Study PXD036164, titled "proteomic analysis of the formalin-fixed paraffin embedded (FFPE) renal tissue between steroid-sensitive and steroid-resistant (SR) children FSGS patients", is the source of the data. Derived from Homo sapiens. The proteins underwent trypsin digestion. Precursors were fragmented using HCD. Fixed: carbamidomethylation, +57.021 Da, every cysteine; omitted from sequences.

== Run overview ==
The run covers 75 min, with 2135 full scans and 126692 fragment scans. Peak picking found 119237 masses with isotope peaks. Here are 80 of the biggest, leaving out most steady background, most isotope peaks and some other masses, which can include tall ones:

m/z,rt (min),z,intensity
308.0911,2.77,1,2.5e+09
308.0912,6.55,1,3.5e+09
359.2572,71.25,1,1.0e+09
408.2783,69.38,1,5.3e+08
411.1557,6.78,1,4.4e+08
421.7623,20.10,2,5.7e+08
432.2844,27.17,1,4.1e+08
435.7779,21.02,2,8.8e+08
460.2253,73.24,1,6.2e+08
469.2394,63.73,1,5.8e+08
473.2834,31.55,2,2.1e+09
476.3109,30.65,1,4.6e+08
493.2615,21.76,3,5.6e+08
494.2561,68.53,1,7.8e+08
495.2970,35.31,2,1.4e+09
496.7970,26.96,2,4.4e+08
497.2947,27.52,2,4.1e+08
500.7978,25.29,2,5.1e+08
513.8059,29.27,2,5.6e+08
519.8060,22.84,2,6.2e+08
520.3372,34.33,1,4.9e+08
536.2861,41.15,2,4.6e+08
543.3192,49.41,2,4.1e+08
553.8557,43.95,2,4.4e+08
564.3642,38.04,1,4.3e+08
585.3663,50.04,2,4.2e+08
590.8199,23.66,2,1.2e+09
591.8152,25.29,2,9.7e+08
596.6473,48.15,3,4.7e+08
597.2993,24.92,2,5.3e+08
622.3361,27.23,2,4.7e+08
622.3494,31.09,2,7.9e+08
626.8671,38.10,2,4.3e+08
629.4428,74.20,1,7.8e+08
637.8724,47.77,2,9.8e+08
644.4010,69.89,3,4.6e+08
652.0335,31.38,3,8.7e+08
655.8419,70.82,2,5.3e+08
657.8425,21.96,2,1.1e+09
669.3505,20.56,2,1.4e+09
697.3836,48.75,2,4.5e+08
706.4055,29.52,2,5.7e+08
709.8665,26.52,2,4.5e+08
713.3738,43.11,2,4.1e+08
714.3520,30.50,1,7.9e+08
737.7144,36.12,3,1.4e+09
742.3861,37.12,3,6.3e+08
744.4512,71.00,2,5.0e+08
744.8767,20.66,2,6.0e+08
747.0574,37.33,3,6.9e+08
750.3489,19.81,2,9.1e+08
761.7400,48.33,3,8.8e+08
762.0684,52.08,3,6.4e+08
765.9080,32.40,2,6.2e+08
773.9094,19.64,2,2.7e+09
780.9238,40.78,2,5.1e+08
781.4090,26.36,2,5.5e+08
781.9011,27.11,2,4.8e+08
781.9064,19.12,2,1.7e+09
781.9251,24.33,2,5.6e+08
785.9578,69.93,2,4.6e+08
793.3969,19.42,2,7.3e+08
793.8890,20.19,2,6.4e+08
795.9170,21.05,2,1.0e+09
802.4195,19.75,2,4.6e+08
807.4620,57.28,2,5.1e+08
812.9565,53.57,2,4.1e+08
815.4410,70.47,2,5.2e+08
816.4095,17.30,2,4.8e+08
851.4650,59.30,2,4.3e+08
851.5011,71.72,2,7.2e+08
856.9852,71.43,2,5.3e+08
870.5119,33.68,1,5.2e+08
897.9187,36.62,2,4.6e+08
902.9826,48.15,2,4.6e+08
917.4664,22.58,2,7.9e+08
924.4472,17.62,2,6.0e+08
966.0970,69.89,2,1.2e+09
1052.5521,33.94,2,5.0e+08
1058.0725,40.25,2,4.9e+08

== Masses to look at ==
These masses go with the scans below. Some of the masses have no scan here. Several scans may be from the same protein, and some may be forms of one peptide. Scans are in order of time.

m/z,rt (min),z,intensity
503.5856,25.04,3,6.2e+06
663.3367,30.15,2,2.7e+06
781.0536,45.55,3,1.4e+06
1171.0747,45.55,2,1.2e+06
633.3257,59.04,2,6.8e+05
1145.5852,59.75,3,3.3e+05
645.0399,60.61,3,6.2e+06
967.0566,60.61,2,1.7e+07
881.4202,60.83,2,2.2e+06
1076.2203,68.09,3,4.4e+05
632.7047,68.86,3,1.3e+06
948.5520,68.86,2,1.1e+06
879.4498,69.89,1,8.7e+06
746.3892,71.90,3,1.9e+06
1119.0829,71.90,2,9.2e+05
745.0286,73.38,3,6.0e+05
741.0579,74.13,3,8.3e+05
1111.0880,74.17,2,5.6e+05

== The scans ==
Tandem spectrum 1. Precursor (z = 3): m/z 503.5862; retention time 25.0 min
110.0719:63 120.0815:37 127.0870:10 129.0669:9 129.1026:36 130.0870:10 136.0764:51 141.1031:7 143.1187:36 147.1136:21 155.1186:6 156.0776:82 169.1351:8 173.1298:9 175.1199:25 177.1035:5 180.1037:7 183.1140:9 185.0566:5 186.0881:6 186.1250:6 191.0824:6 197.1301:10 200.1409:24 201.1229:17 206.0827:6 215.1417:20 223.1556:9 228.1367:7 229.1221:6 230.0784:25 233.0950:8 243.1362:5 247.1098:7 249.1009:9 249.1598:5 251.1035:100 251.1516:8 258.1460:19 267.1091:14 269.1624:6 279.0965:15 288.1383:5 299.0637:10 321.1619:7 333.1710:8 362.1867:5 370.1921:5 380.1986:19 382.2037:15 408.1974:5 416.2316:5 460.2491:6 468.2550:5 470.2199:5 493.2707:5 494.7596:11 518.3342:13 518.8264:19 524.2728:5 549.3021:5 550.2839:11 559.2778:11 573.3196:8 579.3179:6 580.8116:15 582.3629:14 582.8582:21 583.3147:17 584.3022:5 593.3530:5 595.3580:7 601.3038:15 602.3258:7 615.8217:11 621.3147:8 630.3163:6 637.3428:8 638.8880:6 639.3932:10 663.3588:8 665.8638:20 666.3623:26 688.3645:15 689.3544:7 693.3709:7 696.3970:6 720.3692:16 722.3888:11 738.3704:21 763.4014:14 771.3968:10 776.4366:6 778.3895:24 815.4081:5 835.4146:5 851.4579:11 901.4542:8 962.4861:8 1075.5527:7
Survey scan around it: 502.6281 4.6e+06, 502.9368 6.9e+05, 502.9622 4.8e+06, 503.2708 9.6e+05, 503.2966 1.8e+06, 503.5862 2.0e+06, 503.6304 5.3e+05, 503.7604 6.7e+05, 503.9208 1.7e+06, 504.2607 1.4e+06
Peptide: DYIEHLHGQFLH - secure
Fragment ions: 251.1035 -> a2; 156.0776 -> y1; 110.0719 -> imm H; 136.0764 -> imm Y; 120.0815 -> imm F; 738.3704 -> y6; 279.0965 -> b2; 601.3038 -> y5; 550.2839 -> y9-H2O++; 615.8217 -> y10++; 494.7596 -> y8++; 559.2778 -> y9++; 851.4579 -> y7; 251.1516 -> y2-H2O; 269.1624 -> y2; 416.2316 -> y3

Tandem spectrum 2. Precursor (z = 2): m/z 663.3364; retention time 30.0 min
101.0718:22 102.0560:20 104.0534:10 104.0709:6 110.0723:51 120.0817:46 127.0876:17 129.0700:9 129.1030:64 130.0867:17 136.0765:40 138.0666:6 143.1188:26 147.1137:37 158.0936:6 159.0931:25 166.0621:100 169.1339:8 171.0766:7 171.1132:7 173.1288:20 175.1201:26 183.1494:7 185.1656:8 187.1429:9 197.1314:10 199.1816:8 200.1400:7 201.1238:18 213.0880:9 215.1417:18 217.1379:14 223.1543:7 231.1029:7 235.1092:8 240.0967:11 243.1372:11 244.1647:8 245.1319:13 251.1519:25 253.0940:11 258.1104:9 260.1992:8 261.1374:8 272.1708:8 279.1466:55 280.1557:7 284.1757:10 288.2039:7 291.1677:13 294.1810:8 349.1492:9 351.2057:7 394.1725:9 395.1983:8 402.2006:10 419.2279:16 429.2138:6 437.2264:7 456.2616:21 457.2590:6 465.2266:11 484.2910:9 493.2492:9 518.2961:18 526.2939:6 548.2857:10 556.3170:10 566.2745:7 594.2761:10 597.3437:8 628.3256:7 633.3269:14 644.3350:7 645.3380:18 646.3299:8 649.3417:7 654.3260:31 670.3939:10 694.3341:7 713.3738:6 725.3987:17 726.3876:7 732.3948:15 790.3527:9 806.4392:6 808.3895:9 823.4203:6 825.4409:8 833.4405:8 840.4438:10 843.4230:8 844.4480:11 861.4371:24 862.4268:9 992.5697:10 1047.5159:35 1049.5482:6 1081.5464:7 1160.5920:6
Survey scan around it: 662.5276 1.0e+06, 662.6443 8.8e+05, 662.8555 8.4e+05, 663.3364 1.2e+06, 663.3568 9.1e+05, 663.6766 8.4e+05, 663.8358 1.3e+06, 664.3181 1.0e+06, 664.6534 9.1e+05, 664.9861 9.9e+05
Peptide: (fo)-HLWEVDVQGSK - probable
Fragment ions: 166.0621 -> b1; 129.1030 -> y1-H2O; 279.1466 -> b2; 110.0723 -> imm H; 147.1137 -> y1; 1047.5159 -> y9; 654.3260 -> p-H2O++; 251.1519 -> a2; 159.0931 -> imm W; 861.4371 -> y8; 101.0718 -> imm Q; 102.0560 -> imm E; 518.2961 -> y5; 130.0867 -> y1-NH3; 419.2279 -> y4; 732.3948 -> y7; 633.3269 -> y6; 291.1677 -> y3; 465.2266 -> b3; 402.2006 -> y4-NH3; 594.2761 -> b4; 790.3527 -> b6-H2O; 261.1374 -> b2-H2O; 843.4230 -> y8-H2O; 566.2745 -> a4; 1160.5920 -> y10; 138.0666 -> a1; 429.2138 -> internal LWE

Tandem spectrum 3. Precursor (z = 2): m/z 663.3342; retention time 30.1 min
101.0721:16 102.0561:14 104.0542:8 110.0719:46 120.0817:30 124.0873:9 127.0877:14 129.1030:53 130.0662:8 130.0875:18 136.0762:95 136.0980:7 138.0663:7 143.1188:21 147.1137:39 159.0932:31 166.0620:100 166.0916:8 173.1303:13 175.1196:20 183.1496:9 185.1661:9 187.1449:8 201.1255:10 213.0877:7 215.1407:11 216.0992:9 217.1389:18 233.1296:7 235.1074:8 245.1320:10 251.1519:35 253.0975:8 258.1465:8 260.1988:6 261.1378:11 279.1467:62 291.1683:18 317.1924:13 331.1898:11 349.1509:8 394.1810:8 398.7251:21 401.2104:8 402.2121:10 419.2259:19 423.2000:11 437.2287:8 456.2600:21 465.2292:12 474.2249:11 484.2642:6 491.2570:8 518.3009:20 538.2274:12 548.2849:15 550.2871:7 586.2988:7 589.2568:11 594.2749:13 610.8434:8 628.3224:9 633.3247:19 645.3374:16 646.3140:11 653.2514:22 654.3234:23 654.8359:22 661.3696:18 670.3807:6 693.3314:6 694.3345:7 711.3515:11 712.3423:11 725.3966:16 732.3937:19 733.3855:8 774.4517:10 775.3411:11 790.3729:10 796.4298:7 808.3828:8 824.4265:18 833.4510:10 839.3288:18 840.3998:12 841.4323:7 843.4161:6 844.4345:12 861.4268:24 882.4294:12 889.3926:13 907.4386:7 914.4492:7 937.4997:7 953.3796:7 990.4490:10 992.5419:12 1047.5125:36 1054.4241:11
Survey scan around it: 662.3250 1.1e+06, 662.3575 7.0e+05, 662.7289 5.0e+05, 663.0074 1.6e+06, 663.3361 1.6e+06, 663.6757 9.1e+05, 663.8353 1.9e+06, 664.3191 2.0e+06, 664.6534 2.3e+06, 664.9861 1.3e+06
The same precursor as scan 2 and at about the same time. Shared peaks include scan 2's y1, y3, y4, y5, y6, y7, y8 and y9.
Peptide: (fo)-HLWEVDVQGSK - probable
Fragment ions: 166.0620 -> b1; 279.1467 -> b2; 129.1030 -> y1-H2O; 110.0719 -> imm H; 147.1137 -> y1; 1047.5125 -> y9; 251.1519 -> a2; 159.0932 -> imm W; 861.4268 -> y8; 654.3234 -> p-H2O++; 518.3009 -> y5; 419.2259 -> y4; 732.3937 -> y7; 633.3247 -> y6; 130.0875 -> y1-NH3; 291.1683 -> y3; 101.0721 -> imm Q; 102.0561 -> imm E; 594.2749 -> b4; 465.2292 -> b3; 261.1378 -> b2-H2O; 808.3828 -> b6; 437.2287 -> a3; 401.2104 -> y4-H2O; 138.0663 -> a1; 907.4386 -> b7; 843.4161 -> y8-H2O; 693.3314 -> b5

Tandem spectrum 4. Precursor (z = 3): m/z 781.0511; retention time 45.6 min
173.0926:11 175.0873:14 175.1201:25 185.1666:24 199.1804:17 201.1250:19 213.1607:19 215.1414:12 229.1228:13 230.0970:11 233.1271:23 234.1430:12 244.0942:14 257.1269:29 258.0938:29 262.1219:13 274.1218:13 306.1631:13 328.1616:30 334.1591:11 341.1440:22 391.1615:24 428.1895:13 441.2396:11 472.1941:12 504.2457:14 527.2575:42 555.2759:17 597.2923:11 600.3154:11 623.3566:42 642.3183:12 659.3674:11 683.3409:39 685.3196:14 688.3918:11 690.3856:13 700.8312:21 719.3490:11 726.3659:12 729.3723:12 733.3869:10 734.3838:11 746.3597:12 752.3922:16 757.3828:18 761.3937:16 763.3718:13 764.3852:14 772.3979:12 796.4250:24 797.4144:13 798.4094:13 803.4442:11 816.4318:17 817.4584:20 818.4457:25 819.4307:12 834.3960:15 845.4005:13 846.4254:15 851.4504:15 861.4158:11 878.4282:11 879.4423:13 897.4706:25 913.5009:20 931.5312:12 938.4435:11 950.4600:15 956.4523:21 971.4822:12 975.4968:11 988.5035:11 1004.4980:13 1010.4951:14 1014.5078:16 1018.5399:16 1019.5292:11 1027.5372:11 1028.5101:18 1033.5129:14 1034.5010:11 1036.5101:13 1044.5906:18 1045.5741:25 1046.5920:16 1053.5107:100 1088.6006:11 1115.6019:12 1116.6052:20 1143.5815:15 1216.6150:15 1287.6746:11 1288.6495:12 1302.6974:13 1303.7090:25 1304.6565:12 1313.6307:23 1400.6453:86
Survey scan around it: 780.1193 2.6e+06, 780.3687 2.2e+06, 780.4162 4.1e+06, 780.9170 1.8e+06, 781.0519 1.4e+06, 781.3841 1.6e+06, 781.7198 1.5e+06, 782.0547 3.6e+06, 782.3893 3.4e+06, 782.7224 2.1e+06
Peptide: IVTVGSPAGDMPYPCLGAYGTSK - probable
Fragment ions: 1053.5107 -> y10; 527.2575 -> y10++; 683.3409 -> y7; 897.4706 -> b10; 796.4250 -> y8; 185.1666 -> a2; 1313.6307 -> y12; 341.1440 -> internal PAGD; 956.4523 -> y9; 213.1607 -> b2; 1028.5101 -> b11; 555.2759 -> y5; 244.0942 -> internal AGD; 1010.4951 -> b11-H2O; 234.1430 -> y2; 1288.6495 -> b13; 938.4435 -> y9-H2O

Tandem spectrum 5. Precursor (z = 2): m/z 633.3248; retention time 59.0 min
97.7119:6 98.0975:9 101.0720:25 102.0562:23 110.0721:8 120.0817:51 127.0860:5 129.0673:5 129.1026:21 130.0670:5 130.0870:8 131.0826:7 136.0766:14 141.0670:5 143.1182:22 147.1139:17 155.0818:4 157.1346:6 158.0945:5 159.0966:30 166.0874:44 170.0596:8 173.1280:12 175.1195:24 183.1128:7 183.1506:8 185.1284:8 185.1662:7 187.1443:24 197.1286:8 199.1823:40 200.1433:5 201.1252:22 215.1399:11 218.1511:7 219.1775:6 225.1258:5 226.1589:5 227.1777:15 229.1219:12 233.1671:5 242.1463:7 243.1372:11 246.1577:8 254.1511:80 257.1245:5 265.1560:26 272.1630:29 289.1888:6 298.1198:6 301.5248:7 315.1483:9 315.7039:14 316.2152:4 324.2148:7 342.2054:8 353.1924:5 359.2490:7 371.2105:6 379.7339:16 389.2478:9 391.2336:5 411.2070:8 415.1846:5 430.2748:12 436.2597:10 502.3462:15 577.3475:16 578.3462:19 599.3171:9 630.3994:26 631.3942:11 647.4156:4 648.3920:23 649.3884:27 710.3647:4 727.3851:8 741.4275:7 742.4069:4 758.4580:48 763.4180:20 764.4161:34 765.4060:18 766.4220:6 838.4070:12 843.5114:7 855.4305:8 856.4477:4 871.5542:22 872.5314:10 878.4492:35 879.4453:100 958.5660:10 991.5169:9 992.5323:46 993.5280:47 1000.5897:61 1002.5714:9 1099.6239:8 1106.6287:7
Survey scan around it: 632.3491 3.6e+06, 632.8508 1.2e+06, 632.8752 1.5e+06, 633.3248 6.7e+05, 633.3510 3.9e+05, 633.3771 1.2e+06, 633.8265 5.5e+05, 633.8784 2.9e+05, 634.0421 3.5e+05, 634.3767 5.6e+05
Peptide: (pyro)-QIWQQYFAAK - probable
Fragment ions: 120.0817 -> imm F; 272.1630 -> y3-NH3; 101.0720 -> imm Q; 201.1252 -> y2-NH3; 129.1026 -> y1-H2O; 147.1139 -> y1; 136.0766 -> imm Y; 838.4070 -> y7-NH3; 436.2597 -> y4; 599.3171 -> y5; 197.1286 -> a2; 411.2070 -> b3; 727.3851 -> y6; 130.0870 -> y1-NH3; 855.4305 -> y7; 218.1511 -> y2; 289.1888 -> y3; 225.1258 -> b2; 710.3647 -> y6-NH3
Likely also present: ASLIDDAFALAR (2+), giving 175.1195 -> y1; 246.1577 -> y2; 577.3475 -> y5; 648.3920 -> y6; 763.4180 -> y7; 878.4492 -> y8

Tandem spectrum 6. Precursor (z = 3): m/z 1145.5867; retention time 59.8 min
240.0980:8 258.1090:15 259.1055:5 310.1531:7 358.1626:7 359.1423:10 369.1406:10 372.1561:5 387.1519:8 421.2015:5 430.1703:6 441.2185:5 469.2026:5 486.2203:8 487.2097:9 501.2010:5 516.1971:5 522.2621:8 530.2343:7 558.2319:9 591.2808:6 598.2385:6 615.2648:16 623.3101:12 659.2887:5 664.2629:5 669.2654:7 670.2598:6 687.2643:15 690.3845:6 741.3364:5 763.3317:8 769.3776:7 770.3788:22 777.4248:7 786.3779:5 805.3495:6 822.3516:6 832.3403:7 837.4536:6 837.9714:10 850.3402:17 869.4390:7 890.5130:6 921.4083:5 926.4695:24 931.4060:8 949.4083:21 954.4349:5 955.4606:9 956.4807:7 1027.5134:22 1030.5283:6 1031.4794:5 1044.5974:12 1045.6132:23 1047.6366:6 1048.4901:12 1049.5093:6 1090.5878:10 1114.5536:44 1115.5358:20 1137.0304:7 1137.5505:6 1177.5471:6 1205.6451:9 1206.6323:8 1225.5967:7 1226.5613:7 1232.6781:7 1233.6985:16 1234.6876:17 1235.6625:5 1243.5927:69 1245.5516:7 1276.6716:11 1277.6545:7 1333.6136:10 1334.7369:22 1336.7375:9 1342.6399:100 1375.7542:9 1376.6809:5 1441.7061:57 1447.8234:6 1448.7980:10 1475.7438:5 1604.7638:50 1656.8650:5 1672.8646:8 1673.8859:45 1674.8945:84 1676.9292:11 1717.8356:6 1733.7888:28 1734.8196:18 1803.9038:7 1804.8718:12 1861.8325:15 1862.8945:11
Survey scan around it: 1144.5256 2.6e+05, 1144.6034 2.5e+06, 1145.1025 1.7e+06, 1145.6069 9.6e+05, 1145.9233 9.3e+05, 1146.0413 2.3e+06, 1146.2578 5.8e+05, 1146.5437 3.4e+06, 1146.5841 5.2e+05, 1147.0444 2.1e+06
Peptide: AHTTSTGLWGLVNNAGHNEVVADAELSPVATFR - probable
Fragment ions: 1115.5358 -> b22++; 1276.6716 -> y12; 1090.5878 -> y10; 955.4606 -> b9; 1206.6323 -> b12-H2O; 310.1531 -> b3; 777.4248 -> y7; 769.3776 -> b8; 956.4807 -> y18++; 690.3845 -> y6; 1717.8356 -> b17; 890.5130 -> y8
Likely also present: VEEQEPELTSTPNFVVEVIK (2+), giving 358.1626 -> b3; 486.2203 -> b4; 615.2648 -> b5; 954.4349 -> b8

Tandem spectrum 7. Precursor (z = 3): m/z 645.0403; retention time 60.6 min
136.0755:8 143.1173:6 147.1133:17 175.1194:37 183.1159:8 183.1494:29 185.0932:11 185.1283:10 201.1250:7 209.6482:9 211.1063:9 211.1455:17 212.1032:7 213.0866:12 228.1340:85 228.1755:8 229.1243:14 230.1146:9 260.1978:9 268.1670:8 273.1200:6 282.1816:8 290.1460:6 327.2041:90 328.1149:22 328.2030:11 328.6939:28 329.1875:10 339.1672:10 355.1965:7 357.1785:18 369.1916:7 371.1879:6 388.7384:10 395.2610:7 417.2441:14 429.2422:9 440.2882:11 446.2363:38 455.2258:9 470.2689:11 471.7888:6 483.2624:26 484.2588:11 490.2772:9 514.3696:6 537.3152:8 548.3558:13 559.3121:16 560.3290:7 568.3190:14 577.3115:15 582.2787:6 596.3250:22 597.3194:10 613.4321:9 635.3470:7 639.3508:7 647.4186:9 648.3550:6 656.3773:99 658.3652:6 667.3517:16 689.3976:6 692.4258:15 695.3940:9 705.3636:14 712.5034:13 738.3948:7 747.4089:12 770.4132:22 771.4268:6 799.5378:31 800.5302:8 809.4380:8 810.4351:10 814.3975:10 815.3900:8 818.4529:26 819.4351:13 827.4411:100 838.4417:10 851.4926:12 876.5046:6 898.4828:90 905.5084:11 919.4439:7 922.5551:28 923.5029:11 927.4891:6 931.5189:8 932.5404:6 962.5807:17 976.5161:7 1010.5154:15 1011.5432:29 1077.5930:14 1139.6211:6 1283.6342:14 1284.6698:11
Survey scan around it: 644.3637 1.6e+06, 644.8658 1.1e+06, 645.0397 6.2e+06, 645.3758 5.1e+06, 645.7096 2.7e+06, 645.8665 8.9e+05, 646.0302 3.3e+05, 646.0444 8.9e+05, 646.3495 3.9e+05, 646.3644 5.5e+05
Peptide: INVLPLGSGAIAGNPLGVDR - secure
Fragment ions: 827.4411 -> y8; 656.3773 -> y6; 327.2041 -> b3; 898.4828 -> y9; 228.1340 -> b2; 446.2363 -> y4; 175.1194 -> y1; 1011.5432 -> y10; 183.1494 -> internal LP-CO; 328.6939 -> y6++; 770.4132 -> y7; 211.1455 -> internal LP; 559.3121 -> y5; 747.4089 -> y16++; 851.4926 -> b9; 440.2882 -> b4; 905.5084 -> b10-NH3; 185.1283 -> internal AI; 211.1063 -> b2-NH3; 809.4380 -> y8-H2O; 268.1670 -> internal PLG; 738.3948 -> y16-H2O++; 212.1032 -> internal NP; 355.1965 -> internal PLGS; 639.3508 -> p-NH3+++; 1139.6211 -> y12; 290.1460 -> y2; 273.1200 -> y2-NH3

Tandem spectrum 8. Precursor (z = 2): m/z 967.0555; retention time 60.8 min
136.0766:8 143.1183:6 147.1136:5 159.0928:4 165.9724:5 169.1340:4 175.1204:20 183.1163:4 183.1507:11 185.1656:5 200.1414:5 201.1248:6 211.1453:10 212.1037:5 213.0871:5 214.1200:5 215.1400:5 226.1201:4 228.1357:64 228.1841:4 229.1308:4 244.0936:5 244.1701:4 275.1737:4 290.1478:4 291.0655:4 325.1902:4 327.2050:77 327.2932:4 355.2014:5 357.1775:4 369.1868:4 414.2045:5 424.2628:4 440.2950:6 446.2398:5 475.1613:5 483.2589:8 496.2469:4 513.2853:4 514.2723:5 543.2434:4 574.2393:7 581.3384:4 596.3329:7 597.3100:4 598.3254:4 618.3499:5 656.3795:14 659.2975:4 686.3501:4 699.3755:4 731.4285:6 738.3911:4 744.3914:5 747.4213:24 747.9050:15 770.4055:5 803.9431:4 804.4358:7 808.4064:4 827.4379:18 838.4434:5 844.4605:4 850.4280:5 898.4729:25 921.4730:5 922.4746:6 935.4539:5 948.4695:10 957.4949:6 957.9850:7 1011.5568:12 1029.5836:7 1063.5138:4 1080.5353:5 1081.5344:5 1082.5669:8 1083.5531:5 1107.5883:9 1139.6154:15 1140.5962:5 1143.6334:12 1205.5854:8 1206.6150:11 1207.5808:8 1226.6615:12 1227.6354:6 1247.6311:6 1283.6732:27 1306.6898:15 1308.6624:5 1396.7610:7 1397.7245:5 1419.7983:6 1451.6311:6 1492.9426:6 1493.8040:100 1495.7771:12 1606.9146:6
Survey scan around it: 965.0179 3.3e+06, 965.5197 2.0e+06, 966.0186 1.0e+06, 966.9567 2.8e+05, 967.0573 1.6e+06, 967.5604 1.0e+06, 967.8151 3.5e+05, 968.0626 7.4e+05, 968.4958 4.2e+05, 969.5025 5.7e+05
Same neutral mass as scan 7, at another charge and at about the same time. The peaks in common include scan 7's y4, y6, y7, y8, y9, y10, y12 and y16++.
Peptide: INVLPLGSGAIAGNPLGVDR - secure
Fragment ions: 1493.8040 -> y16; 327.2050 -> b3; 228.1357 -> b2; 1283.6732 -> y14; 898.4729 -> y9; 747.4213 -> y16++; 175.1204 -> y1; 827.4379 -> y8; 1139.6154 -> y12; 656.3795 -> y6; 1011.5568 -> y10; 1226.6615 -> y13; 183.1507 -> internal LP-CO; 211.1453 -> internal LP; 483.2589 -> internal PLGSGA; 1396.7610 -> y15; 440.2950 -> b4; 1606.9146 -> y17; 212.1037 -> internal NP; 355.2014 -> internal PLGS; 446.2398 -> y4; 770.4055 -> y7; 200.1414 -> a2; 214.1200 -> internal NV; 290.1478 -> y2; 738.3911 -> y16-H2O++; 325.1902 -> internal NPL; 803.9431 -> y17++

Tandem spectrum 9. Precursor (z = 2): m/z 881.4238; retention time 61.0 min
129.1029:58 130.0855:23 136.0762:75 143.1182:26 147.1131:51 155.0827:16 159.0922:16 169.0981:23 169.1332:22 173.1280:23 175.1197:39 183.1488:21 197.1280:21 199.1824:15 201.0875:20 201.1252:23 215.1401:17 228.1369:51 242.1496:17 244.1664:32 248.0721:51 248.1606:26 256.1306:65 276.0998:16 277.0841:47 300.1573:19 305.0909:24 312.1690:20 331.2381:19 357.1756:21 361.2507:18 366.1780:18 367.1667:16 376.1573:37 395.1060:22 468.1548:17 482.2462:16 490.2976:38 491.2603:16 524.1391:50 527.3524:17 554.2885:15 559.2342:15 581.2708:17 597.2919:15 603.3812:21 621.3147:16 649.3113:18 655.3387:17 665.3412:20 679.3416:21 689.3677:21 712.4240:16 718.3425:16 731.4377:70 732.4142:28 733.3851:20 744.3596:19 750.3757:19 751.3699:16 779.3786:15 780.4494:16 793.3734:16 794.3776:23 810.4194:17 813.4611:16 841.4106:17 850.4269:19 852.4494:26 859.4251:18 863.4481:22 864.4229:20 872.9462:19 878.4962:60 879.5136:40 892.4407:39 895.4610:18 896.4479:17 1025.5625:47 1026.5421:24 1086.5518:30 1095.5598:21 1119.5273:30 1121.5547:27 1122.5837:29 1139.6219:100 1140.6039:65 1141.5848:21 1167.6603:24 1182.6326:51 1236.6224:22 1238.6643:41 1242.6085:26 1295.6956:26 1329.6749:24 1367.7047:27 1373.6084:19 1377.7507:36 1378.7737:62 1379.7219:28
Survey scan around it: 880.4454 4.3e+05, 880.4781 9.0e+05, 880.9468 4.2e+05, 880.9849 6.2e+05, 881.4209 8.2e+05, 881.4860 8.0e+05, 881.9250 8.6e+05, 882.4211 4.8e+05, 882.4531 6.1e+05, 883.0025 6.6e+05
Peptide: SCM(ox)EVNFFGALELTK - secure
Fragment ions: 1139.6219 -> y10; 731.4377 -> y7; 878.4962 -> y8; 129.1029 -> y1-H2O; 147.1131 -> y1; 248.0721 -> b2; 524.1391 -> b4; 1025.5625 -> y9; 1238.6643 -> y11; 376.1573 -> internal M(ox)EV; 1122.5837 -> y10-NH3; 1367.7047 -> y12; 248.1606 -> y2; 130.0855 -> y1-NH3; 395.1060 -> b3; 603.3812 -> y5; 361.2507 -> y3; 242.1496 -> internal GAL

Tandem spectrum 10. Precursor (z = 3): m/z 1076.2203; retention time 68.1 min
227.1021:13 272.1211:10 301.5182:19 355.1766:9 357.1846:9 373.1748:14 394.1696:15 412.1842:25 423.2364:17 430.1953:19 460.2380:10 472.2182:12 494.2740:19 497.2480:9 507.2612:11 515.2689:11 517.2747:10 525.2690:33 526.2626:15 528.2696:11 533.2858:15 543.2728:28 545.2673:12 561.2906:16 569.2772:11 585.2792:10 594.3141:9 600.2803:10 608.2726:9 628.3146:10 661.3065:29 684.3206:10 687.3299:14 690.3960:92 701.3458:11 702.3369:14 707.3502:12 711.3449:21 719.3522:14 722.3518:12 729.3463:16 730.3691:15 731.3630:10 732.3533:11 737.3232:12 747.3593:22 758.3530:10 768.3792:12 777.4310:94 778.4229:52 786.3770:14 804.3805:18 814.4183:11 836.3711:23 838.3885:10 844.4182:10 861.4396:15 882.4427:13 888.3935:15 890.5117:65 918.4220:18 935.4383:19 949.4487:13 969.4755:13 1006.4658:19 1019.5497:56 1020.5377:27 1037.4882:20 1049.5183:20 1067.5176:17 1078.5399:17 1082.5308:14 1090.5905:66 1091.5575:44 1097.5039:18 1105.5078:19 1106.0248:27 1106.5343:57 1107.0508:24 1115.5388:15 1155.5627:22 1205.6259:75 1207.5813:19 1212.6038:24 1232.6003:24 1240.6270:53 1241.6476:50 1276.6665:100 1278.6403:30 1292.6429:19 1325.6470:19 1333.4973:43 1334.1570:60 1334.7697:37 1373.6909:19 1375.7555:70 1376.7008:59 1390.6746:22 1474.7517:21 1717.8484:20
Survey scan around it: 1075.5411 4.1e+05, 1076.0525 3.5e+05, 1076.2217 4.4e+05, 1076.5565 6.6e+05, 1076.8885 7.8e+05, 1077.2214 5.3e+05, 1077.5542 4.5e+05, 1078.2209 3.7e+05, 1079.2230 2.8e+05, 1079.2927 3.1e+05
Against scan 6, this peptide measures about 208.10 Da lighter. Recurring here: scan 6's y6, y7, y8, y10 and y12. Moved by the same mass: scan 6's b8 to 561.2906 (b6 here), b9 to 747.3593 (b7 here).
Peptide: TTSTGLWGLVNNAGHNEVVADAELSPVATFR - secure
Fragment ions: 1276.6665 -> y12; 777.4310 -> y7; 690.3960 -> y6; 1205.6259 -> y11; 1090.5905 -> y10; 890.5117 -> y8; 1106.5343 -> y21++ isotope; 1019.5497 -> y9; 1240.6270 -> y24++; 543.2728 -> b6-H2O; 1106.0248 -> y21++; 1155.5627 -> y22++; 747.3593 -> b7; 1717.8484 -> y16; 430.1953 -> b5-H2O; 494.2740 -> y4; 804.3805 -> b8; 423.2364 -> y3; 729.3463 -> b7-H2O; 561.2906 -> b6; 373.1748 -> b4-H2O; 786.3770 -> b8-H2O; 272.1211 -> b3-H2O; 594.3141 -> y11-H2O++

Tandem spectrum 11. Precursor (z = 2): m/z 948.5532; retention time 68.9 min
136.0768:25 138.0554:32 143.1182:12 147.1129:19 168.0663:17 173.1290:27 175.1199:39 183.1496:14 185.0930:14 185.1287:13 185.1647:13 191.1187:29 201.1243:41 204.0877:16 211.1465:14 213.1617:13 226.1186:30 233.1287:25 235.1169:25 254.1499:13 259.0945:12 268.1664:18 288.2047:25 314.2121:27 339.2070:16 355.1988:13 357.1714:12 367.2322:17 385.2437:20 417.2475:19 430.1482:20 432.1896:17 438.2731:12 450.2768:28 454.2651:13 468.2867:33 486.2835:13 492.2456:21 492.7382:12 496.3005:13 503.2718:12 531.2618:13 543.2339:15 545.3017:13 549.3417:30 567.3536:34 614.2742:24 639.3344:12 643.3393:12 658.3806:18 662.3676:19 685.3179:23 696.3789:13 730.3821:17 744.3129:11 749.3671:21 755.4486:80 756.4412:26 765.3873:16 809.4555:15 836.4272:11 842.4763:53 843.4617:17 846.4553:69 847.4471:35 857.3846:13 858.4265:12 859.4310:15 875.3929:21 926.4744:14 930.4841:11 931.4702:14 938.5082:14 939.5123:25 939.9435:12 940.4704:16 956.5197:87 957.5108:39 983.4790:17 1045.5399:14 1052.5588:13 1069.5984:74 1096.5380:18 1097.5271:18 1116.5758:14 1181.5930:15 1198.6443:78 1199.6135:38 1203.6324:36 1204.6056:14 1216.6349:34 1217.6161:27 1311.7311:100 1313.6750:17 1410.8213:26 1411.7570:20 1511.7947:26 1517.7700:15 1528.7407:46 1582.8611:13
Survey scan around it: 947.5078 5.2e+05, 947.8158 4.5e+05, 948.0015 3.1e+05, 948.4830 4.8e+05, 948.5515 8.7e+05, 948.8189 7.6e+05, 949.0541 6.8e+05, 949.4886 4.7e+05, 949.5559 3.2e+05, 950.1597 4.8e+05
Peptide: TVLATVLELNSPGAIELR - secure
Fragment ions: 1311.7311 -> y12; 956.5197 -> y9; 755.4486 -> y7; 1198.6443 -> y11; 1069.5984 -> y10; 842.4763 -> y8; 201.1243 -> b2; 175.1199 -> y1; 567.3536 -> b6-H2O; 468.2867 -> b5-H2O; 226.1186 -> internal PGA; 173.1290 -> a2; 314.2121 -> b3; 1410.8213 -> y13; 288.2047 -> y2; 385.2437 -> b4; 417.2475 -> y3; 658.3806 -> y6; 367.2322 -> b4-H2O; 339.2070 -> internal PGAI; 1181.5930 -> y11-NH3; 938.5082 -> y9-H2O; 1582.8611 -> y15; 486.2835 -> b5; 1052.5588 -> y10-NH3

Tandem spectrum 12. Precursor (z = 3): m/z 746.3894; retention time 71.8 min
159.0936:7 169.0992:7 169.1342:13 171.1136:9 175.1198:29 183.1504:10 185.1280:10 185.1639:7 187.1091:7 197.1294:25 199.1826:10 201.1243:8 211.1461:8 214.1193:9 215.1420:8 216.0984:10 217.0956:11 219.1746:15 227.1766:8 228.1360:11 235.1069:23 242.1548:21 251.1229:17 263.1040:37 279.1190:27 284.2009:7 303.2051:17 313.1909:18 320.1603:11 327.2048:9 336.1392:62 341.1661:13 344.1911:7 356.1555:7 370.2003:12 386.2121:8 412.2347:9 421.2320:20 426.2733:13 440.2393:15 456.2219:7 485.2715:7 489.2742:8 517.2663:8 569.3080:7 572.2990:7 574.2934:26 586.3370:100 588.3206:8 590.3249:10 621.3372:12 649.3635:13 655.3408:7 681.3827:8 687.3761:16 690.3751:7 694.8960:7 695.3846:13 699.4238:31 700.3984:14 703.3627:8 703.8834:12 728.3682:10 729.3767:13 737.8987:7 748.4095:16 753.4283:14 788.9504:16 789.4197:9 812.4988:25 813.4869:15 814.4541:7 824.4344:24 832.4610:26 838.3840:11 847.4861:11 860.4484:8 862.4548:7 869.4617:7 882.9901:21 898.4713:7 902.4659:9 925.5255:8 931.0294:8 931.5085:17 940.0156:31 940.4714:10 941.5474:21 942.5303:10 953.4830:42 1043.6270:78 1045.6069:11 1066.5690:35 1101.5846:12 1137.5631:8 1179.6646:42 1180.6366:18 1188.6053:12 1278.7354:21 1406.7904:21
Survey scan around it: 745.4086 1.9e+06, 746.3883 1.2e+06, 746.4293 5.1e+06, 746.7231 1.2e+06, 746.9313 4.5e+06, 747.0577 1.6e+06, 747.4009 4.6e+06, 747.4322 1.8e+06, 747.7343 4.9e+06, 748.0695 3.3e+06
Peptide: AAVALLM(ox)DTFSCELLPWGVK - secure
Fragment ions: 586.3370 -> y5; 699.4238 -> y6; 812.4988 -> y7; 242.1548 -> b3; 941.5474 -> y8; 313.1909 -> b4; 303.2051 -> y3; 426.2733 -> b5; 1188.6053 -> y10; 1101.5846 -> y9; 902.4659 -> b9; 489.2742 -> y4; 159.0936 -> imm W; 569.3080 -> y5-NH3

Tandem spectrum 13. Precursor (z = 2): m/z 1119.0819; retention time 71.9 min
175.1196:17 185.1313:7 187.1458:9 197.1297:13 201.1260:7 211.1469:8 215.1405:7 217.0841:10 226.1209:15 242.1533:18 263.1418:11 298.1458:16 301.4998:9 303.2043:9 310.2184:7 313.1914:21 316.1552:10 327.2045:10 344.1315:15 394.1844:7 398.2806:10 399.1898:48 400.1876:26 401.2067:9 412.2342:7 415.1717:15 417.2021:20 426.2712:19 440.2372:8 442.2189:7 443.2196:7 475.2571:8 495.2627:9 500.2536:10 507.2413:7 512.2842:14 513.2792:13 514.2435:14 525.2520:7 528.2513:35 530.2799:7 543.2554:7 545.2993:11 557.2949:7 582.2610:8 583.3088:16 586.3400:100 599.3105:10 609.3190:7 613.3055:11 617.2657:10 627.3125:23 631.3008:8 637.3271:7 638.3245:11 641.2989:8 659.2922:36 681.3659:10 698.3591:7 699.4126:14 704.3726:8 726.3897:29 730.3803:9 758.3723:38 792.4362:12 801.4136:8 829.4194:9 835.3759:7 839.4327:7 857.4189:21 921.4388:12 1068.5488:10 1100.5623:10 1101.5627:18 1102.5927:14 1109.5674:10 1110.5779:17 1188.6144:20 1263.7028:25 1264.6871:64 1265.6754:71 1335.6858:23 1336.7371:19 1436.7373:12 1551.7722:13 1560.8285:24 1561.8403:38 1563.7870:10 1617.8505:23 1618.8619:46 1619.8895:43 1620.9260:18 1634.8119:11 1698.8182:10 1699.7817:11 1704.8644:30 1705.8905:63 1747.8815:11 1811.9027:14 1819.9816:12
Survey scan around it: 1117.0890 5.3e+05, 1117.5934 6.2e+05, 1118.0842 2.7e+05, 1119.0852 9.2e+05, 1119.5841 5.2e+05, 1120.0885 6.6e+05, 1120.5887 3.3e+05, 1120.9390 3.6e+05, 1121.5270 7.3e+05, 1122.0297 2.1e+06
Same neutral mass as scan 12, at another charge and at about the same time. The peaks in common include that scan's b3, b4, b5, y3, y5, y6, y9 and y10.
Peptide: AAVALLM(ox)DTFSCELLPWGVK - secure
Fragment ions: 586.3400 -> y5; 1335.6858 -> y11; 313.1914 -> b4; 1188.6144 -> y10; 426.2712 -> b5; 242.1533 -> b3; 1101.5627 -> y9; 1110.5779 -> p-NH3++; 699.4126 -> y6; 1811.9027 -> y15; 1551.7722 -> y13; 1436.7373 -> y12; 1634.8119 -> y14-CH4SO; 1747.8815 -> y15-CH4SO; 1698.8182 -> y14; 398.2806 -> a5; 303.2043 -> y3; 801.4136 -> b8

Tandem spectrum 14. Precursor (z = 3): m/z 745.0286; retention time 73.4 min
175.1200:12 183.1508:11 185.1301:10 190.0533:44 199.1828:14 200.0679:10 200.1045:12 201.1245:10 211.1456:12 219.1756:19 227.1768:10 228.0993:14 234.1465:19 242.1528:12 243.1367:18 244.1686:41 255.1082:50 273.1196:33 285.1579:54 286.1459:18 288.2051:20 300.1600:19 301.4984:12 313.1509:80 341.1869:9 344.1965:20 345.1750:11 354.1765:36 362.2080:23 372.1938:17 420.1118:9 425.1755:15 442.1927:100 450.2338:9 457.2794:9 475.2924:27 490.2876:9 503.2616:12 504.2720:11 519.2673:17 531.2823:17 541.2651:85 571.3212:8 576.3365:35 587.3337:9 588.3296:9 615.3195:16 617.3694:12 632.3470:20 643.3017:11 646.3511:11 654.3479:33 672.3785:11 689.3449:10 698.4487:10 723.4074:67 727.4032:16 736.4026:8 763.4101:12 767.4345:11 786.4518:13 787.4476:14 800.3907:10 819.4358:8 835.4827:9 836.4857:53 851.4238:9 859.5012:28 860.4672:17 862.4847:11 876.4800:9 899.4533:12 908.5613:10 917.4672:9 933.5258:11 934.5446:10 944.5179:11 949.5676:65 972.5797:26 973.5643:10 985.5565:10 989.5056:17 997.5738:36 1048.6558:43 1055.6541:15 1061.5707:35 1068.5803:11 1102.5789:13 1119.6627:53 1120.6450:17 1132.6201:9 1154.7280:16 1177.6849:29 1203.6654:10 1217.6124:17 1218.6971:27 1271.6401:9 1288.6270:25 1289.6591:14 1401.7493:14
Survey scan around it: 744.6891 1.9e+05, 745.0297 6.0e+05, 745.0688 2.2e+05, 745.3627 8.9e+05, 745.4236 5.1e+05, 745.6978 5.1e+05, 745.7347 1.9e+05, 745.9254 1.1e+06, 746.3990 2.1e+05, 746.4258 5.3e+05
Peptide: (ac)-M(ox)DDLDALLADLESTTSHISK - probable
Fragment ions: 190.0533 -> b1; 654.3479 -> y6-H2O; 1288.6270 -> y12; 234.1465 -> y2; 860.4672 -> y8; 989.5056 -> y9; 1217.6124 -> y11; 1401.7493 -> y13; 1102.5789 -> y10; 672.3785 -> y6; 420.1118 -> b3; 1271.6401 -> y12-NH3; 571.3212 -> y5

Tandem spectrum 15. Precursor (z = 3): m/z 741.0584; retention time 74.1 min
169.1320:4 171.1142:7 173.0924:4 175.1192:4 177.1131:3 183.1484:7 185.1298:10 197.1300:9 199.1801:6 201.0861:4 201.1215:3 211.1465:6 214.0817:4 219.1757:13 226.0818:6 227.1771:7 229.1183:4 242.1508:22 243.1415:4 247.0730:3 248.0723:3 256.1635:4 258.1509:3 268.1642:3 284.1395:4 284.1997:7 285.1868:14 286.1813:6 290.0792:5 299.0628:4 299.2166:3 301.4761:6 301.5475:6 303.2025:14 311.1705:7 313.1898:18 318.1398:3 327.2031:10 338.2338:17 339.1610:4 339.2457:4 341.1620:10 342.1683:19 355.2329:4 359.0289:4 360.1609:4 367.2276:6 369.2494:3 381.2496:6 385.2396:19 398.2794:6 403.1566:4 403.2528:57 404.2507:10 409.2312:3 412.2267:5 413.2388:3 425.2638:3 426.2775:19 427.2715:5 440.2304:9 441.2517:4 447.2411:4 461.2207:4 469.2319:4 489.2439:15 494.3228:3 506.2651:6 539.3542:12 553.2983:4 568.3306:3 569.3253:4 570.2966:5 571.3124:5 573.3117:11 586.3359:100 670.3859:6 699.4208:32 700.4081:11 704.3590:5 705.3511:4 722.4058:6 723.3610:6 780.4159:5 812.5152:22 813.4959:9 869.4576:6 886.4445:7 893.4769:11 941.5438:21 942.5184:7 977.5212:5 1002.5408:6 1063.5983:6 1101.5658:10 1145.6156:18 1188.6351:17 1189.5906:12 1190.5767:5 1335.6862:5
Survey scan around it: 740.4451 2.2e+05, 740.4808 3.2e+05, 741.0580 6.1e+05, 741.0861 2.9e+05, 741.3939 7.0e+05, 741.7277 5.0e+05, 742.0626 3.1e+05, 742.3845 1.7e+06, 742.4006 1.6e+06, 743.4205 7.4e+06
Relative to scan 12, the neutral mass is about 15.99 Da lighter. The peaks in common include scan 12's b4, b5, y3, y5, y6, y7, y8 and y9.
Peptide: AAVALLMDTFSCELLPWGVK - secure
Fragment ions: 586.3359 -> y5; 699.4208 -> y6; 242.1508 -> b3; 812.5152 -> y7; 941.5438 -> y8; 426.2775 -> b5; 313.1898 -> b4; 303.2025 -> y3; 539.3542 -> b6; 1101.5658 -> y9; 341.1620 -> internal PWG; 440.2304 -> internal PWGV; 284.1997 -> internal VAL; 670.3859 -> b7; 286.1813 -> y3-NH3; 398.2794 -> a5; 1335.6862 -> y11; 360.1609 -> internal LMD; 355.2329 -> internal AVAL

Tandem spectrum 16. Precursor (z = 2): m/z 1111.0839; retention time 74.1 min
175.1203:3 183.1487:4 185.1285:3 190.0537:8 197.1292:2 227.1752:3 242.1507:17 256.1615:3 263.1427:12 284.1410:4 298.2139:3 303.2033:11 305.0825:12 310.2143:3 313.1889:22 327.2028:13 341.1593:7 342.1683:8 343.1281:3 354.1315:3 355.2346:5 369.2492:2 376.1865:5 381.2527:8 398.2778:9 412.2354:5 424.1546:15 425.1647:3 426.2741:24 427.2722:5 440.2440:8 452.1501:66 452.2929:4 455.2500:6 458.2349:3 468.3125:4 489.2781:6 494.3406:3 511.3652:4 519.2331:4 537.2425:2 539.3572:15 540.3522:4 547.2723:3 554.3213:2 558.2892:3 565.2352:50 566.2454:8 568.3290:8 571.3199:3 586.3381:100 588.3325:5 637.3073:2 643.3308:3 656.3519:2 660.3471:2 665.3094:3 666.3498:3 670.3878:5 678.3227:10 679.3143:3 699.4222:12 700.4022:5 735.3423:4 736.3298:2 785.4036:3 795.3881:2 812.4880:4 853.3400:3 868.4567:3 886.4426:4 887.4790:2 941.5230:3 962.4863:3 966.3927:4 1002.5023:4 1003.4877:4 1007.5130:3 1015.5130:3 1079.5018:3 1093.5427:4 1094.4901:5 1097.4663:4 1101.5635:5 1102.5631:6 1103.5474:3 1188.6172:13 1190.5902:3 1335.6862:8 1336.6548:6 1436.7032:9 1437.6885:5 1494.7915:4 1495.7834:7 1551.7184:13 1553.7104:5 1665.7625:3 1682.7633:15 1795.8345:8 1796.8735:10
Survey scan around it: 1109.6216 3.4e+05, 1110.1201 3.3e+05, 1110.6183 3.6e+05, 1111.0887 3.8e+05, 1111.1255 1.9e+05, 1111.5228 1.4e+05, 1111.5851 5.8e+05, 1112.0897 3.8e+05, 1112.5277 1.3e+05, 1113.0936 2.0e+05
Same neutral mass as scan 15, in a different charge state and at about the same time. The peaks in common include scan 15's b5, b6, b7, y3, y5, y6, y9 and y11.
Peptide: AAVALLMDTFSCELLPWGVK - secure
Fragment ions: 586.3381 -> y5; 426.2741 -> b5; 313.1889 -> b4; 242.1507 -> b3; 539.3572 -> b6; 1682.7633 -> y14; 1188.6172 -> y10; 699.4222 -> y6; 303.2033 -> y3; 398.2778 -> a5; 1436.7032 -> y12; 1335.6862 -> y11; 341.1593 -> internal PWG; 489.2781 -> y4; 1102.5631 -> p-NH3++; 1101.5635 -> y9; 670.3878 -> b7; 355.2346 -> internal AVAL; 812.4880 -> y7; 511.3652 -> a6; 298.2139 -> internal ALL; 1015.5130 -> b10-H2O; 868.4567 -> b9-H2O; 1665.7625 -> y14-NH3

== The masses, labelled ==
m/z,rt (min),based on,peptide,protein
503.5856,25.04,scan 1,DYIEHLHGQFLH,HSD11B2
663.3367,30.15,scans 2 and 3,(fo)-HLWEVDVQGSK,ASL
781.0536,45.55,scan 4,IVTVGSPAGDMPYPCLGAYGTSK,HSD11B2
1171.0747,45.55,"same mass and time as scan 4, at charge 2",IVTVGSPAGDMPYPCLGAYGTSK,HSD11B2
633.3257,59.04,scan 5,(pyro)-QIWQQYFAAK,ATPAF1
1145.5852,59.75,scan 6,AHTTSTGLWGLVNNAGHNEVVADAELSPVATFR,HSD11B2
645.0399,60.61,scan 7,INVLPLGSGAIAGNPLGVDR,ASL
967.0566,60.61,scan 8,INVLPLGSGAIAGNPLGVDR,ASL
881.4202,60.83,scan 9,SCM(ox)EVNFFGALELTK,HSD11B2
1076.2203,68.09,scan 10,TTSTGLWGLVNNAGHNEVVADAELSPVATFR,HSD11B2
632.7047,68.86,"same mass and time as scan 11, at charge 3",TVLATVLELNSPGAIELR,HSD11B2
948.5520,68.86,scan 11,TVLATVLELNSPGAIELR,HSD11B2
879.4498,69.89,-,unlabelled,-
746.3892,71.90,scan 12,AAVALLM(ox)DTFSCELLPWGVK,HSD11B2
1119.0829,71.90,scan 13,AAVALLM(ox)DTFSCELLPWGVK,HSD11B2
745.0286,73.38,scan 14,(ac)-M(ox)DDLDALLADLESTTSHISK,PXN
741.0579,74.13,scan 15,AAVALLMDTFSCELLPWGVK,HSD11B2
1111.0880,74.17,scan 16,AAVALLMDTFSCELLPWGVK,HSD11B2

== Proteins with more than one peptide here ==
- Scans 1, 4, 6, 9, 10, 11, 12, 13, 15 and 16: 7 peptides of 11-beta-hydroxysteroid dehydrogenase type 2 (HSD11B2, P80365). These scans cover residues 108-125, 154-201, 214-256 and 298-309 of its 405 residues.
- Scans 2, 3, 7 and 8: 2 peptides of Argininosuccinate lyase (ASL, P04424). These scans cover residues 33-43 and 194-213 of its 464 residues.